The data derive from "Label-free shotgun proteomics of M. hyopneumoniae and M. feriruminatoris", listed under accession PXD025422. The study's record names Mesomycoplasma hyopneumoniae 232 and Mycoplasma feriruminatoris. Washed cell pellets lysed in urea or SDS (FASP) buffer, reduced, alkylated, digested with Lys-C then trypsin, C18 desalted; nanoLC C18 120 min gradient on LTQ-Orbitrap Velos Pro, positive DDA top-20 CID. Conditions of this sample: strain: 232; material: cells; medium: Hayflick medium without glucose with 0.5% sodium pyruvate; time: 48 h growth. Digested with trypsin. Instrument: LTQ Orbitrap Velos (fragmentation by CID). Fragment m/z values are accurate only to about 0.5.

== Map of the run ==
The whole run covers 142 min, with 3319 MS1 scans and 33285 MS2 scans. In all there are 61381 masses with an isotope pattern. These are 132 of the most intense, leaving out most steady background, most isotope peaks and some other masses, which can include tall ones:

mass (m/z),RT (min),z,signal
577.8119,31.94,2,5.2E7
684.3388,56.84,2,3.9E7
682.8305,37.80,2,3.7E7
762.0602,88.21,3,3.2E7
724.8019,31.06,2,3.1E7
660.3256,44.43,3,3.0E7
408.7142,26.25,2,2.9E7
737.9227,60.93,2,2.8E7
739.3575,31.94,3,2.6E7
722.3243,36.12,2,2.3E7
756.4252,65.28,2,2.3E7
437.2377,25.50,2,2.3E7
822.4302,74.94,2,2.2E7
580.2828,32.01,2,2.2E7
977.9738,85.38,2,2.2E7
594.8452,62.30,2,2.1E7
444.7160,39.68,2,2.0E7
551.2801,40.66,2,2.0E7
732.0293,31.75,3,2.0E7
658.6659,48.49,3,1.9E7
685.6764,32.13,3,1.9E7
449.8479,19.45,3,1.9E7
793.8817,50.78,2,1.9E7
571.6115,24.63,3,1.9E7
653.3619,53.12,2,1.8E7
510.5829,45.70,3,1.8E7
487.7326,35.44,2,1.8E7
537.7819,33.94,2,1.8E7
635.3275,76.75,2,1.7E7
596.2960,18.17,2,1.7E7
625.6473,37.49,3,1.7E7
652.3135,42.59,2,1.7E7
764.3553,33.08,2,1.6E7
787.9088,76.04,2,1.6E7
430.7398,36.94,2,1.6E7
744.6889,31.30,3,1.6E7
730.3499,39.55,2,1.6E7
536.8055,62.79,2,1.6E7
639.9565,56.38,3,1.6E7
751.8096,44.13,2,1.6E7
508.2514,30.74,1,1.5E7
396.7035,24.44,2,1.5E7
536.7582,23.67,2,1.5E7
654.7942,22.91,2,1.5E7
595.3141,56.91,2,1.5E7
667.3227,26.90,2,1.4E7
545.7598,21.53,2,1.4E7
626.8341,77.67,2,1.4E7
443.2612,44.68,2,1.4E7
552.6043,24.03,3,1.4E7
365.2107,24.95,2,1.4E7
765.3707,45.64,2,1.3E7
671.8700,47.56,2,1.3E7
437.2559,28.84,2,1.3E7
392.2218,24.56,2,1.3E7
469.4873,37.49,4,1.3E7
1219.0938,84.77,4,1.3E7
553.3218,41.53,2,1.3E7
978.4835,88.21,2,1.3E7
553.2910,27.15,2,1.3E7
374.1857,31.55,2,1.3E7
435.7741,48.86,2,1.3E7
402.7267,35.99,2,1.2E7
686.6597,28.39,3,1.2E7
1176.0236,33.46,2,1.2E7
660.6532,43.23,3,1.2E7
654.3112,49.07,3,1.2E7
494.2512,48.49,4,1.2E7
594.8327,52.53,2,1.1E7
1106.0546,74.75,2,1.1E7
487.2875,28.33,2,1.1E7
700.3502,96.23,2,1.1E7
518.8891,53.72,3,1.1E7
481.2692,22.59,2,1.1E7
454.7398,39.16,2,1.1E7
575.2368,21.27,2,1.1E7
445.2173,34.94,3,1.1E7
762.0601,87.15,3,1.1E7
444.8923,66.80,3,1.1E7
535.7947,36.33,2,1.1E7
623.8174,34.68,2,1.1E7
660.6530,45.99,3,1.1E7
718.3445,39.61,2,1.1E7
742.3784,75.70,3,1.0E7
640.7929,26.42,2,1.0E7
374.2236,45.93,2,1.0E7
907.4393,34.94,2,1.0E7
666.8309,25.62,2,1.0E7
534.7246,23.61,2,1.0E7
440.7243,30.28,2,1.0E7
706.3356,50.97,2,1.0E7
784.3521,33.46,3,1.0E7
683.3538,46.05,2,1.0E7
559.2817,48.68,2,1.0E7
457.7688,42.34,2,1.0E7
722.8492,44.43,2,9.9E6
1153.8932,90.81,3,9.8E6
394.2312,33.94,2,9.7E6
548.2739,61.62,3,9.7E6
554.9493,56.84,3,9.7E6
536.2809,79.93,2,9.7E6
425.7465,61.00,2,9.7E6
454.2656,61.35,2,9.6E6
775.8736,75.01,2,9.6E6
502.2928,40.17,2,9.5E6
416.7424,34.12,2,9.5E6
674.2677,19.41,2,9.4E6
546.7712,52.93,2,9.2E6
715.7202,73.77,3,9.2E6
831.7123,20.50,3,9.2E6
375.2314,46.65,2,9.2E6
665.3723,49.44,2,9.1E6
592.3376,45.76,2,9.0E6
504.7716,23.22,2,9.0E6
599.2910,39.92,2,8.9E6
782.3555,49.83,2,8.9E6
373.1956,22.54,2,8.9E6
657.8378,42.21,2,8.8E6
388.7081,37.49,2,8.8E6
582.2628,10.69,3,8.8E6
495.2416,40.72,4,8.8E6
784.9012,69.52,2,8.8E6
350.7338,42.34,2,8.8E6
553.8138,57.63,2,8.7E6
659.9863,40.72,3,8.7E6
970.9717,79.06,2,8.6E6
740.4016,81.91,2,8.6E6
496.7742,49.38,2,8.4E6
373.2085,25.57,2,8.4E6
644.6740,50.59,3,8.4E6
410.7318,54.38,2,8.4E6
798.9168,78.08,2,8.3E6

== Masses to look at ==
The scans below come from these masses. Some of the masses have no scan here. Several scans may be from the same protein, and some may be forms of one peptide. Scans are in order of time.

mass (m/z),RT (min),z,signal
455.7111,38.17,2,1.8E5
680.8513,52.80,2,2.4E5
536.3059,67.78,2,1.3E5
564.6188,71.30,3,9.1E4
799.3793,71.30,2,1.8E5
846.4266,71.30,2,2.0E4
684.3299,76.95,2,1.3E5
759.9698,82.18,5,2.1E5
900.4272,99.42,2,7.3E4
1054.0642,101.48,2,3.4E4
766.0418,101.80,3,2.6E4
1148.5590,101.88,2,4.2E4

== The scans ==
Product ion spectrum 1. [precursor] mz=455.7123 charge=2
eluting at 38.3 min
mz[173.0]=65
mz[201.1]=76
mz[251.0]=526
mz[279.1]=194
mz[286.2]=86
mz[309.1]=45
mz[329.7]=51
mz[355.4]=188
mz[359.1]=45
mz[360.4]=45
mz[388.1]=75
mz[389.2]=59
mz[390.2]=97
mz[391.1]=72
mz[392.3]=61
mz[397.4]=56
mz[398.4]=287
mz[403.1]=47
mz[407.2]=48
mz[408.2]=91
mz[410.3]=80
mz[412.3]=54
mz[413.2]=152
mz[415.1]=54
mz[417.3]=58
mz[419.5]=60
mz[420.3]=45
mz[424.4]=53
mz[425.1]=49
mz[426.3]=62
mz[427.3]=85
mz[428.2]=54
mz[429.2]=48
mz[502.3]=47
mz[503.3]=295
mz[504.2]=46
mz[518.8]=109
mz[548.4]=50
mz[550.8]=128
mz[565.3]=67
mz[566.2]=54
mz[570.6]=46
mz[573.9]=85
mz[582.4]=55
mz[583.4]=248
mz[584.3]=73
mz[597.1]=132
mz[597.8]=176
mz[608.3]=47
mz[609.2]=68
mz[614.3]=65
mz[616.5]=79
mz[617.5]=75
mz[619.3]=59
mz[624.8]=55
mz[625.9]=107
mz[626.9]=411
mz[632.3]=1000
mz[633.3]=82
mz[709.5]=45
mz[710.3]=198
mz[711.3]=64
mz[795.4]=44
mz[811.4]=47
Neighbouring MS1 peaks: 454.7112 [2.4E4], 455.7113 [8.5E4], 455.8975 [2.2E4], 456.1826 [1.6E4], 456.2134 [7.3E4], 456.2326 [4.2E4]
Interpretation: DYEDQLK
Est. probability: 0.60
Lower-ranked matches: none in contention
Annotated peaks: 503.3 -> y4+, 632.3 -> y5+, 795.4 -> y6+, 398.4 -> y6++, 279.1 -> b2+, 408.2 -> b3+, 614.3 -> y5-H2O+, 390.2 -> b3-H2O+, 251.0 -> a2+, 504.2 -> y4+ isotope, 633.3 -> y5+ isotope

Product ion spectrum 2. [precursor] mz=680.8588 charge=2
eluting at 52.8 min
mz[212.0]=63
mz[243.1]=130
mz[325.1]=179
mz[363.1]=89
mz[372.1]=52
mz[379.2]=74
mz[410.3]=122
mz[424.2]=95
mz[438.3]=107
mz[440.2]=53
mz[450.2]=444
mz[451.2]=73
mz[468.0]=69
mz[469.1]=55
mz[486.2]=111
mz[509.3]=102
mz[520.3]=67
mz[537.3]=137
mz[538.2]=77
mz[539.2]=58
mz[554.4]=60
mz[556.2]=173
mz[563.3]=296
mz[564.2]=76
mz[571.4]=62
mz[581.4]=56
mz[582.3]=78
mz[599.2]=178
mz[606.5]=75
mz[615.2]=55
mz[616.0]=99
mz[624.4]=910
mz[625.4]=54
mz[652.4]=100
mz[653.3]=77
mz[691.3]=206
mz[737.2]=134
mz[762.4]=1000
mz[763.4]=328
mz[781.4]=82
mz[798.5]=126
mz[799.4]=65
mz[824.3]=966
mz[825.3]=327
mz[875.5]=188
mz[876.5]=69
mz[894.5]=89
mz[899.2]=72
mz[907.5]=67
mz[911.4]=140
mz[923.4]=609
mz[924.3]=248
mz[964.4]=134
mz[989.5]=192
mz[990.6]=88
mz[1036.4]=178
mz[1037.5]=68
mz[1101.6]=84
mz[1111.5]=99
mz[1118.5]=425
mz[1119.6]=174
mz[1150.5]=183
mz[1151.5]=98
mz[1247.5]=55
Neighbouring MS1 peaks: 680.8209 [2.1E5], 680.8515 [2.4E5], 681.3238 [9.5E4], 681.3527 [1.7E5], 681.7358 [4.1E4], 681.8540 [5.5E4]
Interpretation: IEENLAQISTDK
Est. probability: 0.90
Lower-ranked matches: none in contention
Annotated peaks: 363.1 -> y3+, 450.2 -> y4+, 563.3 -> y5+, 691.3 -> y6+, 762.4 -> y7+, 875.5 -> y8+, 438.3 -> y8++, 989.5 -> y9+, 1118.5 -> y10+, 1247.5 -> y11+, 624.4 -> y11++, 243.1 -> b2+, 372.1 -> b3+, 486.2 -> b4+, 599.2 -> b5+, 798.5 -> b7+, 911.4 -> b8+, 1101.6 -> y10-NH3+, 468.0 -> b4-H2O+, 581.4 -> b5-H2O+, 582.3 -> b5-NH3+, 652.4 -> b6-H2O+, 781.4 -> b7-NH3+, 894.5 -> b8-NH3+, 571.4 -> a5+, 451.2 -> y4+ isotope, 564.2 -> y5+ isotope, 763.4 -> y7+ isotope, 799.4 -> b7+ isotope, 876.5 -> y8+ isotope, 990.6 -> y9+ isotope, 1119.6 -> y10+ isotope

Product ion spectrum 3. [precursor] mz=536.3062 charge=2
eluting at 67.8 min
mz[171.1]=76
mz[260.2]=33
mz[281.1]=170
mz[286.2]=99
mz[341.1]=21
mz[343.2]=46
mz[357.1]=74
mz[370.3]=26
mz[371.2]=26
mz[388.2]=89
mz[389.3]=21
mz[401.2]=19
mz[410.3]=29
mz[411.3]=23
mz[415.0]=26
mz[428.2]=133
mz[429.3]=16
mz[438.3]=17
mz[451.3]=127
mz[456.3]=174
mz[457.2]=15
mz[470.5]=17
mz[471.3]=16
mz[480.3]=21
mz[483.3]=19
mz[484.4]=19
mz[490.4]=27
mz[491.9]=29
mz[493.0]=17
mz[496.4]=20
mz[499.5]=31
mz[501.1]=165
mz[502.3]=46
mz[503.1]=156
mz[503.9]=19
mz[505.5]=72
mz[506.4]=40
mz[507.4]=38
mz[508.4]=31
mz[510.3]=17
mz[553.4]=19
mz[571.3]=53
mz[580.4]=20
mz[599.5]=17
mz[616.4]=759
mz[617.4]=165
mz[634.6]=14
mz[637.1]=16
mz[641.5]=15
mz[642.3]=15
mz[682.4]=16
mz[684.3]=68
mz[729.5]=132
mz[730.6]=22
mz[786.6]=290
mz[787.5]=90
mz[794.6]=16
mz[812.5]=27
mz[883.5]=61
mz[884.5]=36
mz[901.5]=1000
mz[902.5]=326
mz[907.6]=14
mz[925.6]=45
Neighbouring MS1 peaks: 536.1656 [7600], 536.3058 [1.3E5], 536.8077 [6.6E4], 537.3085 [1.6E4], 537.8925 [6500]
Interpretation: AVDGIDIQLK
Est. probability: 0.99
Lower-ranked matches: none in contention
Annotated peaks: 260.2 -> y2+, 388.2 -> y3+, 616.4 -> y5+, 729.5 -> y6+, 786.6 -> y7+, 901.5 -> y8+, 451.3 -> y8++, 501.1 -> y9++, 171.1 -> b2+, 286.2 -> b3+, 343.2 -> b4+, 456.3 -> b5+, 571.3 -> b6+, 684.3 -> b7+, 812.5 -> b8+, 925.6 -> b9+, 370.3 -> y3-H2O+, 371.2 -> y3-NH3+, 883.5 -> y8-H2O+, 428.2 -> a5+, 389.3 -> y3+ isotope, 457.2 -> b5+ isotope, 617.4 -> y5+ isotope, 730.6 -> y6+ isotope, 787.5 -> y7+ isotope, 902.5 -> y8+ isotope

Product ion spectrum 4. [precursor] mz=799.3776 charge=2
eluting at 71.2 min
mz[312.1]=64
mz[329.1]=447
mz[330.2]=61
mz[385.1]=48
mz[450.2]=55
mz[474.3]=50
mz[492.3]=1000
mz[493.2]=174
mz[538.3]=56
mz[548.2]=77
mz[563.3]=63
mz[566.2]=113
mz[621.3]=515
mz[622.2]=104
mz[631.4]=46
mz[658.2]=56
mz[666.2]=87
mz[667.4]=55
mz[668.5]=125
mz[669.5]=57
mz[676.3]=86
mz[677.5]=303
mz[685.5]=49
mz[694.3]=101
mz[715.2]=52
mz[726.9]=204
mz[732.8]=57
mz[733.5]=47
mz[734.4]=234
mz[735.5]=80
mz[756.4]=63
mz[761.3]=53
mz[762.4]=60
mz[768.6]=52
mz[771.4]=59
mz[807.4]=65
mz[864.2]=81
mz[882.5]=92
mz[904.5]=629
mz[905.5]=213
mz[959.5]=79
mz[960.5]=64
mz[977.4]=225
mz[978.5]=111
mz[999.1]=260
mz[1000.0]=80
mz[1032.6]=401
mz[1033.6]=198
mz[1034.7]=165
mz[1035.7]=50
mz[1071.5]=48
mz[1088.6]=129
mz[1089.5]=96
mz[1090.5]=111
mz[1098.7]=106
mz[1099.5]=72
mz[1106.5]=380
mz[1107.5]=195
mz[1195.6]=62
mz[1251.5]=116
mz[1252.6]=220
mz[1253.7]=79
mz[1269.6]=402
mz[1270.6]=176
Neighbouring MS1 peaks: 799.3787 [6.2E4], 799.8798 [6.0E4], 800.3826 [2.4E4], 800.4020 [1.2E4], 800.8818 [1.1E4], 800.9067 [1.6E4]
Interpretation: DETGYQLGLEYPGR
Est. probability: 0.99
Lower-ranked matches: none in contention
Annotated peaks: 329.1 -> y3+, 492.3 -> y4+, 621.3 -> y5+, 734.4 -> y6+, 904.5 -> y8+, 1032.6 -> y9+, 1195.6 -> y10+, 1252.6 -> y11+, 677.5 -> y12++, 566.2 -> b5+, 694.3 -> b6+, 807.4 -> b7+, 864.2 -> b8+, 977.4 -> b9+, 1106.5 -> b10+, 1269.6 -> b11+, 312.1 -> y3-NH3+, 474.3 -> y4-H2O+, 668.5 -> y12-H2O++, 385.1 -> b4-H2O+, 548.2 -> b5-H2O+, 676.3 -> b6-H2O+, 959.5 -> b9-H2O+, 1251.5 -> b11-H2O+, 538.3 -> a5+, 666.2 -> a6+, 493.2 -> y4+ isotope, 622.2 -> y5+ isotope, 735.5 -> y6+ isotope, 905.5 -> y8+ isotope, 978.5 -> b9+ isotope, 1033.6 -> y9+ isotope, 1107.5 -> b10+ isotope, 1253.7 -> y11+ isotope, 1270.6 -> b11+ isotope

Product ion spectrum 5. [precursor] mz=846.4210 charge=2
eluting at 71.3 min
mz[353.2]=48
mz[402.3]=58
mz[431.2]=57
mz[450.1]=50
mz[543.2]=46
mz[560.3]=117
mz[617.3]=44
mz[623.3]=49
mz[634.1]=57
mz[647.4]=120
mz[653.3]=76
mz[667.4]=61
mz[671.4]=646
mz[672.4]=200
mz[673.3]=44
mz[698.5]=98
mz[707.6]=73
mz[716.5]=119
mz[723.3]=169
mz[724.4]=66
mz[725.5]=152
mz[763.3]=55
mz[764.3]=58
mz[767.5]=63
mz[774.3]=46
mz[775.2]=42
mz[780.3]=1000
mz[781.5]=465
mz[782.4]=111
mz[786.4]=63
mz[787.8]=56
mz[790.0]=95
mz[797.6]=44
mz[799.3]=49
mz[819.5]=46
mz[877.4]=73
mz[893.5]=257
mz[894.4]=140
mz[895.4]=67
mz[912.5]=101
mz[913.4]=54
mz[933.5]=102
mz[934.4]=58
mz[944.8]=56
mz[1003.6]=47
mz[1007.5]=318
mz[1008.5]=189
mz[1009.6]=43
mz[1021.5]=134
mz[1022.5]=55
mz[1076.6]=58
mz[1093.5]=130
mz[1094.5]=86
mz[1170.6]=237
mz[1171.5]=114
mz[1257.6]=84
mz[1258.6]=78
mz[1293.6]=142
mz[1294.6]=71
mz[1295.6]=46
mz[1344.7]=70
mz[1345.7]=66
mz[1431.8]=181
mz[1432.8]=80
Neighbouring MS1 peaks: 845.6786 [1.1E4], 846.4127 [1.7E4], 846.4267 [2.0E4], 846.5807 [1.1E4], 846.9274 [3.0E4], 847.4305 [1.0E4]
Interpretation: LFSSSYNLGYENVAK
Est. probability: 0.99
Lower-ranked matches: none in contention
Annotated peaks: 431.2 -> y4+, 560.3 -> y5+, 723.3 -> y6+, 780.3 -> y7+, 893.5 -> y8+, 1007.5 -> y9+, 1170.6 -> y10+, 1257.6 -> y11+, 1344.7 -> y12+, 1431.8 -> y13+, 716.5 -> y13++, 790.0 -> y14++, 799.3 -> b7+, 912.5 -> b8+, 543.2 -> y5-NH3+, 763.3 -> y7-NH3+, 667.4 -> b6-H2O+, 724.4 -> y6+ isotope, 781.5 -> y7+ isotope, 913.4 -> b8+ isotope, 1008.5 -> y9+ isotope, 1171.5 -> y10+ isotope, 1258.6 -> y11+ isotope, 1345.7 -> y12+ isotope, 1432.8 -> y13+ isotope

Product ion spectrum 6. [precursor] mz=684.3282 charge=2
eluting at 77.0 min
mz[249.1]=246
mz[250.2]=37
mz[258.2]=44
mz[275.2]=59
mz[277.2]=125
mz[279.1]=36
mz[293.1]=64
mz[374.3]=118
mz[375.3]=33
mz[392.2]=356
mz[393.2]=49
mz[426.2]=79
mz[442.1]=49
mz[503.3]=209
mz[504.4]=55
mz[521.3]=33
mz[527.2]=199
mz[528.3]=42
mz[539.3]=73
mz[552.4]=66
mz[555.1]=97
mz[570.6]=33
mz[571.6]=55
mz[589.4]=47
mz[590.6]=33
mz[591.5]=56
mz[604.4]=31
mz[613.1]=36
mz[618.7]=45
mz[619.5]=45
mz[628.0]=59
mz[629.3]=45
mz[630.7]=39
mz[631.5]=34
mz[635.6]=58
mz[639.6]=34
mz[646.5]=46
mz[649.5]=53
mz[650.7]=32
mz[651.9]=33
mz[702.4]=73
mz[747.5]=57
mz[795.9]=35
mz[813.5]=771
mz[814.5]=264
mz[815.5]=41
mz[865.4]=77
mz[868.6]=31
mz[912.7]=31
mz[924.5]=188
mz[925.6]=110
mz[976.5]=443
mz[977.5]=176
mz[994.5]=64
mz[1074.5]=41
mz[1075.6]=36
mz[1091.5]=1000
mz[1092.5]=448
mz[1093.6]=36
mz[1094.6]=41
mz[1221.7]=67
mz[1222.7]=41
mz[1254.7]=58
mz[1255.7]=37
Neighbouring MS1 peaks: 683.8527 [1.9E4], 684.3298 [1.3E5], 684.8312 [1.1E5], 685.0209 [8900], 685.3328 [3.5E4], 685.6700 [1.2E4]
Interpretation: LYDYFYEVQK
Est. probability: 0.99
Lower-ranked matches: none in contention
Annotated peaks: 275.2 -> y2+, 374.3 -> y3+, 503.3 -> y4+, 813.5 -> y6+, 976.5 -> y7+, 1091.5 -> y8+, 1254.7 -> y9+, 277.2 -> b2+, 392.2 -> b3+, 555.1 -> b4+, 702.4 -> b5+, 865.4 -> b6+, 994.5 -> b7+, 1221.7 -> b9+, 258.2 -> y2-NH3+, 1074.5 -> y8-NH3+, 249.1 -> a2+, 527.2 -> a4+, 375.3 -> y3+ isotope, 393.2 -> b3+ isotope, 504.4 -> y4+ isotope, 814.5 -> y6+ isotope, 977.5 -> y7+ isotope, 1092.5 -> y8+ isotope, 1222.7 -> b9+ isotope, 1255.7 -> y9+ isotope

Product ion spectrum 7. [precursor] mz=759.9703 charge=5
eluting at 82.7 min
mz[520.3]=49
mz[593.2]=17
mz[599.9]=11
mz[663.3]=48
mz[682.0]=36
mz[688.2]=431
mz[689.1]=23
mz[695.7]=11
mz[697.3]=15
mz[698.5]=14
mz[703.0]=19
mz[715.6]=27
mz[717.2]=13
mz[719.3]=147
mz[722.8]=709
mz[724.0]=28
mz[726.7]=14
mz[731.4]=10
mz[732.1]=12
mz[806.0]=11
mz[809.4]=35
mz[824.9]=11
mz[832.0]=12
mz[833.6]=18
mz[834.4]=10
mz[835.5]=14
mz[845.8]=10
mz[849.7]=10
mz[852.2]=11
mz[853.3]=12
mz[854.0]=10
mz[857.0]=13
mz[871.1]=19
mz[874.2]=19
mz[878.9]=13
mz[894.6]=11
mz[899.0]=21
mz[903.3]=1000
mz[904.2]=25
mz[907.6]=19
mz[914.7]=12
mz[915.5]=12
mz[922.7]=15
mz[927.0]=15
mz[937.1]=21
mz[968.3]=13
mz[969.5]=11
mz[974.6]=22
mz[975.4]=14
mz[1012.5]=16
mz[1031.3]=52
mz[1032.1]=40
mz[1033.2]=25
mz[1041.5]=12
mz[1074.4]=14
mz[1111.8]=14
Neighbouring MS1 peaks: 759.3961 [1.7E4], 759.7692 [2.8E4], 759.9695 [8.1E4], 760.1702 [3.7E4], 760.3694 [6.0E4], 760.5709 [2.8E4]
Interpretation: no reliable match

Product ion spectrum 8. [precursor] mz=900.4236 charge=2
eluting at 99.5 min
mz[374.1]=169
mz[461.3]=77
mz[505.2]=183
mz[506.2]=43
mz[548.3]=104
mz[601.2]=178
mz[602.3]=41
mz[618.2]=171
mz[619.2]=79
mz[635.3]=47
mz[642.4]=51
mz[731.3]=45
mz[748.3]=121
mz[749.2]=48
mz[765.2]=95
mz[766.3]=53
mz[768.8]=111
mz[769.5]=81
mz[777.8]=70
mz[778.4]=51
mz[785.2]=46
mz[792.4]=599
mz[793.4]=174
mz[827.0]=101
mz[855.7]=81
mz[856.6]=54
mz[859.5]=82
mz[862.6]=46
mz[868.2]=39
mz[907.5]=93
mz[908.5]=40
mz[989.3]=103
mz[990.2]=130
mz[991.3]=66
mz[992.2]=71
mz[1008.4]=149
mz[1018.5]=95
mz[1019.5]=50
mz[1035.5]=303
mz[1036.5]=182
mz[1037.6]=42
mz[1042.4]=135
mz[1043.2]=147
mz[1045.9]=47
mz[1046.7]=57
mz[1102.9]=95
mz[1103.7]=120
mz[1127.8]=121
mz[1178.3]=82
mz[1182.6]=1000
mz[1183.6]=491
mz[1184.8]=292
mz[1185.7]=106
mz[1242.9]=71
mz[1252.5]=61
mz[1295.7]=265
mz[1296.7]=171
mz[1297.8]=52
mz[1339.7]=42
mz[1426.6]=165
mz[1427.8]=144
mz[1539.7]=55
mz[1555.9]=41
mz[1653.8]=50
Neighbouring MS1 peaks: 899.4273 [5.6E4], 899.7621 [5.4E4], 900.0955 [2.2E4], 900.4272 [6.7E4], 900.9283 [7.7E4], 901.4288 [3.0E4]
Interpretation: NMQMIFQDPFSSLNK
Est. probability: 0.99
Lower-ranked matches: none in contention
Annotated peaks: 461.3 -> y4+, 548.3 -> y5+, 792.4 -> y7+, 907.5 -> y8+, 1035.5 -> y9+, 1182.6 -> y10+, 1295.7 -> y11+, 777.8 -> y13++, 505.2 -> b4+, 618.2 -> b5+, 765.2 -> b6+, 1008.4 -> b8+, 1252.5 -> b10+, 1339.7 -> b11+, 1539.7 -> b13+, 1653.8 -> b14+, 1018.5 -> y9-NH3+, 768.8 -> y13-H2O++, 601.2 -> b5-NH3+, 748.3 -> b6-NH3+, 374.1 -> b3+ or y3+, 1426.6 -> b12+ or y12+, 506.2 -> b4+ isotope, 602.3 -> b5-NH3+ isotope, 619.2 -> b5+ isotope, 749.2 -> b6-NH3+ isotope, 766.3 -> b6+ isotope, 793.4 -> y7+ isotope, 908.5 -> y8+ isotope, 1019.5 -> y9-NH3+ isotope, 1036.5 -> y9+ isotope, 1183.6 -> y10+ isotope, 1296.7 -> y11+ isotope

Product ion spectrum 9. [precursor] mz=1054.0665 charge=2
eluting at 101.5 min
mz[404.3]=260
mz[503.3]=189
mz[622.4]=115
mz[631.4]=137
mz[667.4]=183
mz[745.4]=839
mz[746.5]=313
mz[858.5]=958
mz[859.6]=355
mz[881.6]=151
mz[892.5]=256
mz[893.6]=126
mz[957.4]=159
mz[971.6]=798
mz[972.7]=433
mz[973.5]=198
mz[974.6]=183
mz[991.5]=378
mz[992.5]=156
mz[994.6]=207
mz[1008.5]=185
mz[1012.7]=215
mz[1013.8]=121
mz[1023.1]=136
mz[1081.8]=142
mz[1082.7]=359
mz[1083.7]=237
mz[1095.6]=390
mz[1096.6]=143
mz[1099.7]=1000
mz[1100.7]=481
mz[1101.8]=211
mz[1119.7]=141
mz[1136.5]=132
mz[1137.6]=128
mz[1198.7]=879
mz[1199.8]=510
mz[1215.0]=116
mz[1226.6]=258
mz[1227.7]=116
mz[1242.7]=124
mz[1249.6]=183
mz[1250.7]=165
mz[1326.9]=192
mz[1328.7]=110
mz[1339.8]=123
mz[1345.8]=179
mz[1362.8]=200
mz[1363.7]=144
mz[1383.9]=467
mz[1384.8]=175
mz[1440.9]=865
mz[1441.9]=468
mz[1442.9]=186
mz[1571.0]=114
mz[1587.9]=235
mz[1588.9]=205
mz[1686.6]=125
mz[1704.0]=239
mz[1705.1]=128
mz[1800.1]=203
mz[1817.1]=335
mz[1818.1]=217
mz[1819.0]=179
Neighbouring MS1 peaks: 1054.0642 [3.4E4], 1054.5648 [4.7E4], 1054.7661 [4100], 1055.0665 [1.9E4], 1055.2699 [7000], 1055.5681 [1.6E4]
Interpretation: LYENFGGQVQLLNQVISGK
Est. probability: 0.99
Lower-ranked matches: none in contention
Annotated peaks: 404.3 -> y4+, 631.4 -> y6+, 745.4 -> y7+, 858.5 -> y8+, 971.6 -> y9+, 1099.7 -> y10+, 1198.7 -> y11+, 1326.9 -> y12+, 1383.9 -> y13+, 1440.9 -> y14+, 1587.9 -> y15+, 667.4 -> b5+, 1008.5 -> b9+, 1136.5 -> b10+, 1249.6 -> b11+, 1362.8 -> b12+, 1704.0 -> b15+, 1817.1 -> b16+, 1082.7 -> y10-NH3+, 892.5 -> b8-NH3+, 1345.8 -> b12-NH3+, 1800.1 -> b16-NH3+, 503.3 -> b4-NH3+ or y5+, 746.5 -> y7+ isotope, 859.6 -> y8+ isotope, 893.6 -> b8-NH3+ isotope, 972.7 -> y9+ isotope, 1083.7 -> y10-NH3+ isotope, 1100.7 -> y10+ isotope, 1199.8 -> y11+ isotope, 1250.7 -> b11+ isotope, 1363.7 -> b12+ isotope, 1384.8 -> y13+ isotope, 1441.9 -> y14+ isotope, 1588.9 -> y15+ isotope, 1705.1 -> b15+ isotope, 1818.1 -> b16+ isotope

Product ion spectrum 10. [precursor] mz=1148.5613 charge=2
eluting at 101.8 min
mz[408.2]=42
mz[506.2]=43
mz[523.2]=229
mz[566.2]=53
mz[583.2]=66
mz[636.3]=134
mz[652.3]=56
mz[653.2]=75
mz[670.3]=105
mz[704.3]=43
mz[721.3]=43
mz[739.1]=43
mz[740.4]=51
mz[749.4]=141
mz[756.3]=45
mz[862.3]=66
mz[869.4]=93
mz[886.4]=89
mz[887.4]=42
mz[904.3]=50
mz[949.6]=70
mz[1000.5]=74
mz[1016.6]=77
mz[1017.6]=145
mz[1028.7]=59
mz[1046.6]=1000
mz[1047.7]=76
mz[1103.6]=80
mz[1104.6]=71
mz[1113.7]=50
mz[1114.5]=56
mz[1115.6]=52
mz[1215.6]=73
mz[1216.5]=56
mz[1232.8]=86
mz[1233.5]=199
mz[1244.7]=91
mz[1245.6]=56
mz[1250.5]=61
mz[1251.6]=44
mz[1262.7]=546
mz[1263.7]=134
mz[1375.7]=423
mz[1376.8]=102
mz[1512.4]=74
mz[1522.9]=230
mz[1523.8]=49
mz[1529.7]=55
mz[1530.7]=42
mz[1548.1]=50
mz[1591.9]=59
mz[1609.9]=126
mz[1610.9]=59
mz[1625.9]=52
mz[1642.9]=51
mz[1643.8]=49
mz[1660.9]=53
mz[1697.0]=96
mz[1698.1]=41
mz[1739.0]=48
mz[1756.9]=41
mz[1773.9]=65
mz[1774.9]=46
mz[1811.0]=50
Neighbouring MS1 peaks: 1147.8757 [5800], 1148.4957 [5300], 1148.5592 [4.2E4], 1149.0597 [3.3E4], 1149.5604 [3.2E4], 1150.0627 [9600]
Interpretation: QDQNNSSFLDTPSLLIDFNK
Est. probability: 0.99
Lower-ranked matches: none in contention
Annotated peaks: 408.2 -> y3+, 523.2 -> y4+, 636.3 -> y5+, 749.4 -> y6+, 949.6 -> y8+, 1046.6 -> y9+, 1262.7 -> y11+, 1375.7 -> y12+, 1522.9 -> y13+, 1609.9 -> y14+, 1697.0 -> y15+, 1811.0 -> y16+, 1250.5 -> b11+, 1660.9 -> b15+, 1773.9 -> b16+, 506.2 -> y4-NH3+, 1028.7 -> y9-H2O+, 1244.7 -> y11-H2O+, 1591.9 -> y14-H2O+, 583.2 -> b5-NH3+, 670.3 -> b6-NH3+, 756.3 -> b7-H2O+, 904.3 -> b8-NH3+, 1016.6 -> b9-H2O+, 1017.6 -> b9-NH3+, 1233.5 -> b11-NH3+, 1529.7 -> b14-H2O+, 1642.9 -> b15-H2O+, 1756.9 -> b16-NH3+, 1047.7 -> y9+ isotope, 1251.6 -> b11+ isotope, 1263.7 -> y11+ isotope, 1376.8 -> y12+ isotope, 1523.8 -> y13+ isotope, 1610.9 -> y14+ isotope, 1698.1 -> y15+ isotope, 1774.9 -> b16+ isotope

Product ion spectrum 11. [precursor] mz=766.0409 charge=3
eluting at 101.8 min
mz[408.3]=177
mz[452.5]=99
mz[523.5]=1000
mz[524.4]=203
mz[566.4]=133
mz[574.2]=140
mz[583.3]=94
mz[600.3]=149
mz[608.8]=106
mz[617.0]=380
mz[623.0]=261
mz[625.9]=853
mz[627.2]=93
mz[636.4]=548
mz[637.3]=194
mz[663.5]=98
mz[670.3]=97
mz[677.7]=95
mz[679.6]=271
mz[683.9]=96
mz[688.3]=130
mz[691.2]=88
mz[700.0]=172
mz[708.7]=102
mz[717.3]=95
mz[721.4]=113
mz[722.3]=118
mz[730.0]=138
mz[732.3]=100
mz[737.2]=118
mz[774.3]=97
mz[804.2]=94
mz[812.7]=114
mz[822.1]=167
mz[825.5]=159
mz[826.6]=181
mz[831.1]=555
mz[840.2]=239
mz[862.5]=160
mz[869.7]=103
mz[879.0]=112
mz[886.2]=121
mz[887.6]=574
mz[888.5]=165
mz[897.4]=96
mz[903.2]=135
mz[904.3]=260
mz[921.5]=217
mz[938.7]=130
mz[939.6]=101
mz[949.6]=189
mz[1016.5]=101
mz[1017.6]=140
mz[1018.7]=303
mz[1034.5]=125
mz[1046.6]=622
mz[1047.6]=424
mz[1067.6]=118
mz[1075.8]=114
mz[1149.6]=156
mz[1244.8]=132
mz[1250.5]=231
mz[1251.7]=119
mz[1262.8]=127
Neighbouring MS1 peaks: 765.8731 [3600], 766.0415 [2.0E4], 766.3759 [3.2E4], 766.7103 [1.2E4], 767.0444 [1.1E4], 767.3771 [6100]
The same neutral mass as scan 10, in a different charge state and at about the same time. Shared peaks include scan 10's b11+, y3+, y5+, y8+, y9+ and y11+.
Interpretation: QDQNNSSFLDTPSLLIDFNK
Est. probability: 0.99
Lower-ranked matches: none in contention
Annotated peaks: 408.3 -> y3+, 636.4 -> y5+, 862.5 -> y7+, 949.6 -> y8+, 1046.6 -> y9+, 1262.8 -> y11+, 688.3 -> y12++, 600.3 -> b5+, 774.3 -> b7+, 921.5 -> b8+, 1034.5 -> b9+, 1149.6 -> b10+, 1250.5 -> b11+, 625.9 -> b11++, 831.1 -> b15++, 887.6 -> b16++, 1018.7 -> b18++, 583.3 -> b5-NH3+, 670.3 -> b6-NH3+, 904.3 -> b8-NH3+, 1016.5 -> b9-H2O+, 617.0 -> b11-H2O++, 822.1 -> b15-H2O++, 1075.8 -> b19++ or y19-H2O++, 637.3 -> y5+ isotope, 1047.6 -> y9+ isotope, 1251.7 -> b11+ isotope

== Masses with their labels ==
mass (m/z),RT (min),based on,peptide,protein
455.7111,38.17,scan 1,DYEDQLK (uncertain),"oppF, if the peptide is right"
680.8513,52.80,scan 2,IEENLAQISTDK,oppF
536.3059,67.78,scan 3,AVDGIDIQLK,oppF
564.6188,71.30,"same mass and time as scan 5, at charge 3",LFSSSYNLGYENVAK,oppF
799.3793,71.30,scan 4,DETGYQLGLEYPGR,mhp275
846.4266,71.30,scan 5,LFSSSYNLGYENVAK,oppF
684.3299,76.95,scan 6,LYDYFYEVQK,oppF
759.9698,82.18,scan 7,unlabelled,-
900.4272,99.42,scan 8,NMQMIFQDPFSSLNK,oppF
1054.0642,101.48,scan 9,LYENFGGQVQLLNQVISGK,oppF
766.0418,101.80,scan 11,QDQNNSSFLDTPSLLIDFNK,mhp275
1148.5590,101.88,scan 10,QDQNNSSFLDTPSLLIDFNK,mhp275

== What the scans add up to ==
- Scans 2, 3, 5, 6, 8 and 9: 6 peptides of Oligopeptide transport system permease protein (oppF, Q600F7, Mesomycoplasma hyopneumoniae). These scans cover residues 23-32, 57-75, 88-102, 175-186 and 209-233 of its 774 residues. Scan 1 may belong here too.
- Scans 4, 10 and 11: 2 peptides of Uncharacterized protein (mhp275, Q601C7, Mesomycoplasma hyopneumoniae). These scans cover residues 273-286 and 311-330 of its 460 residues.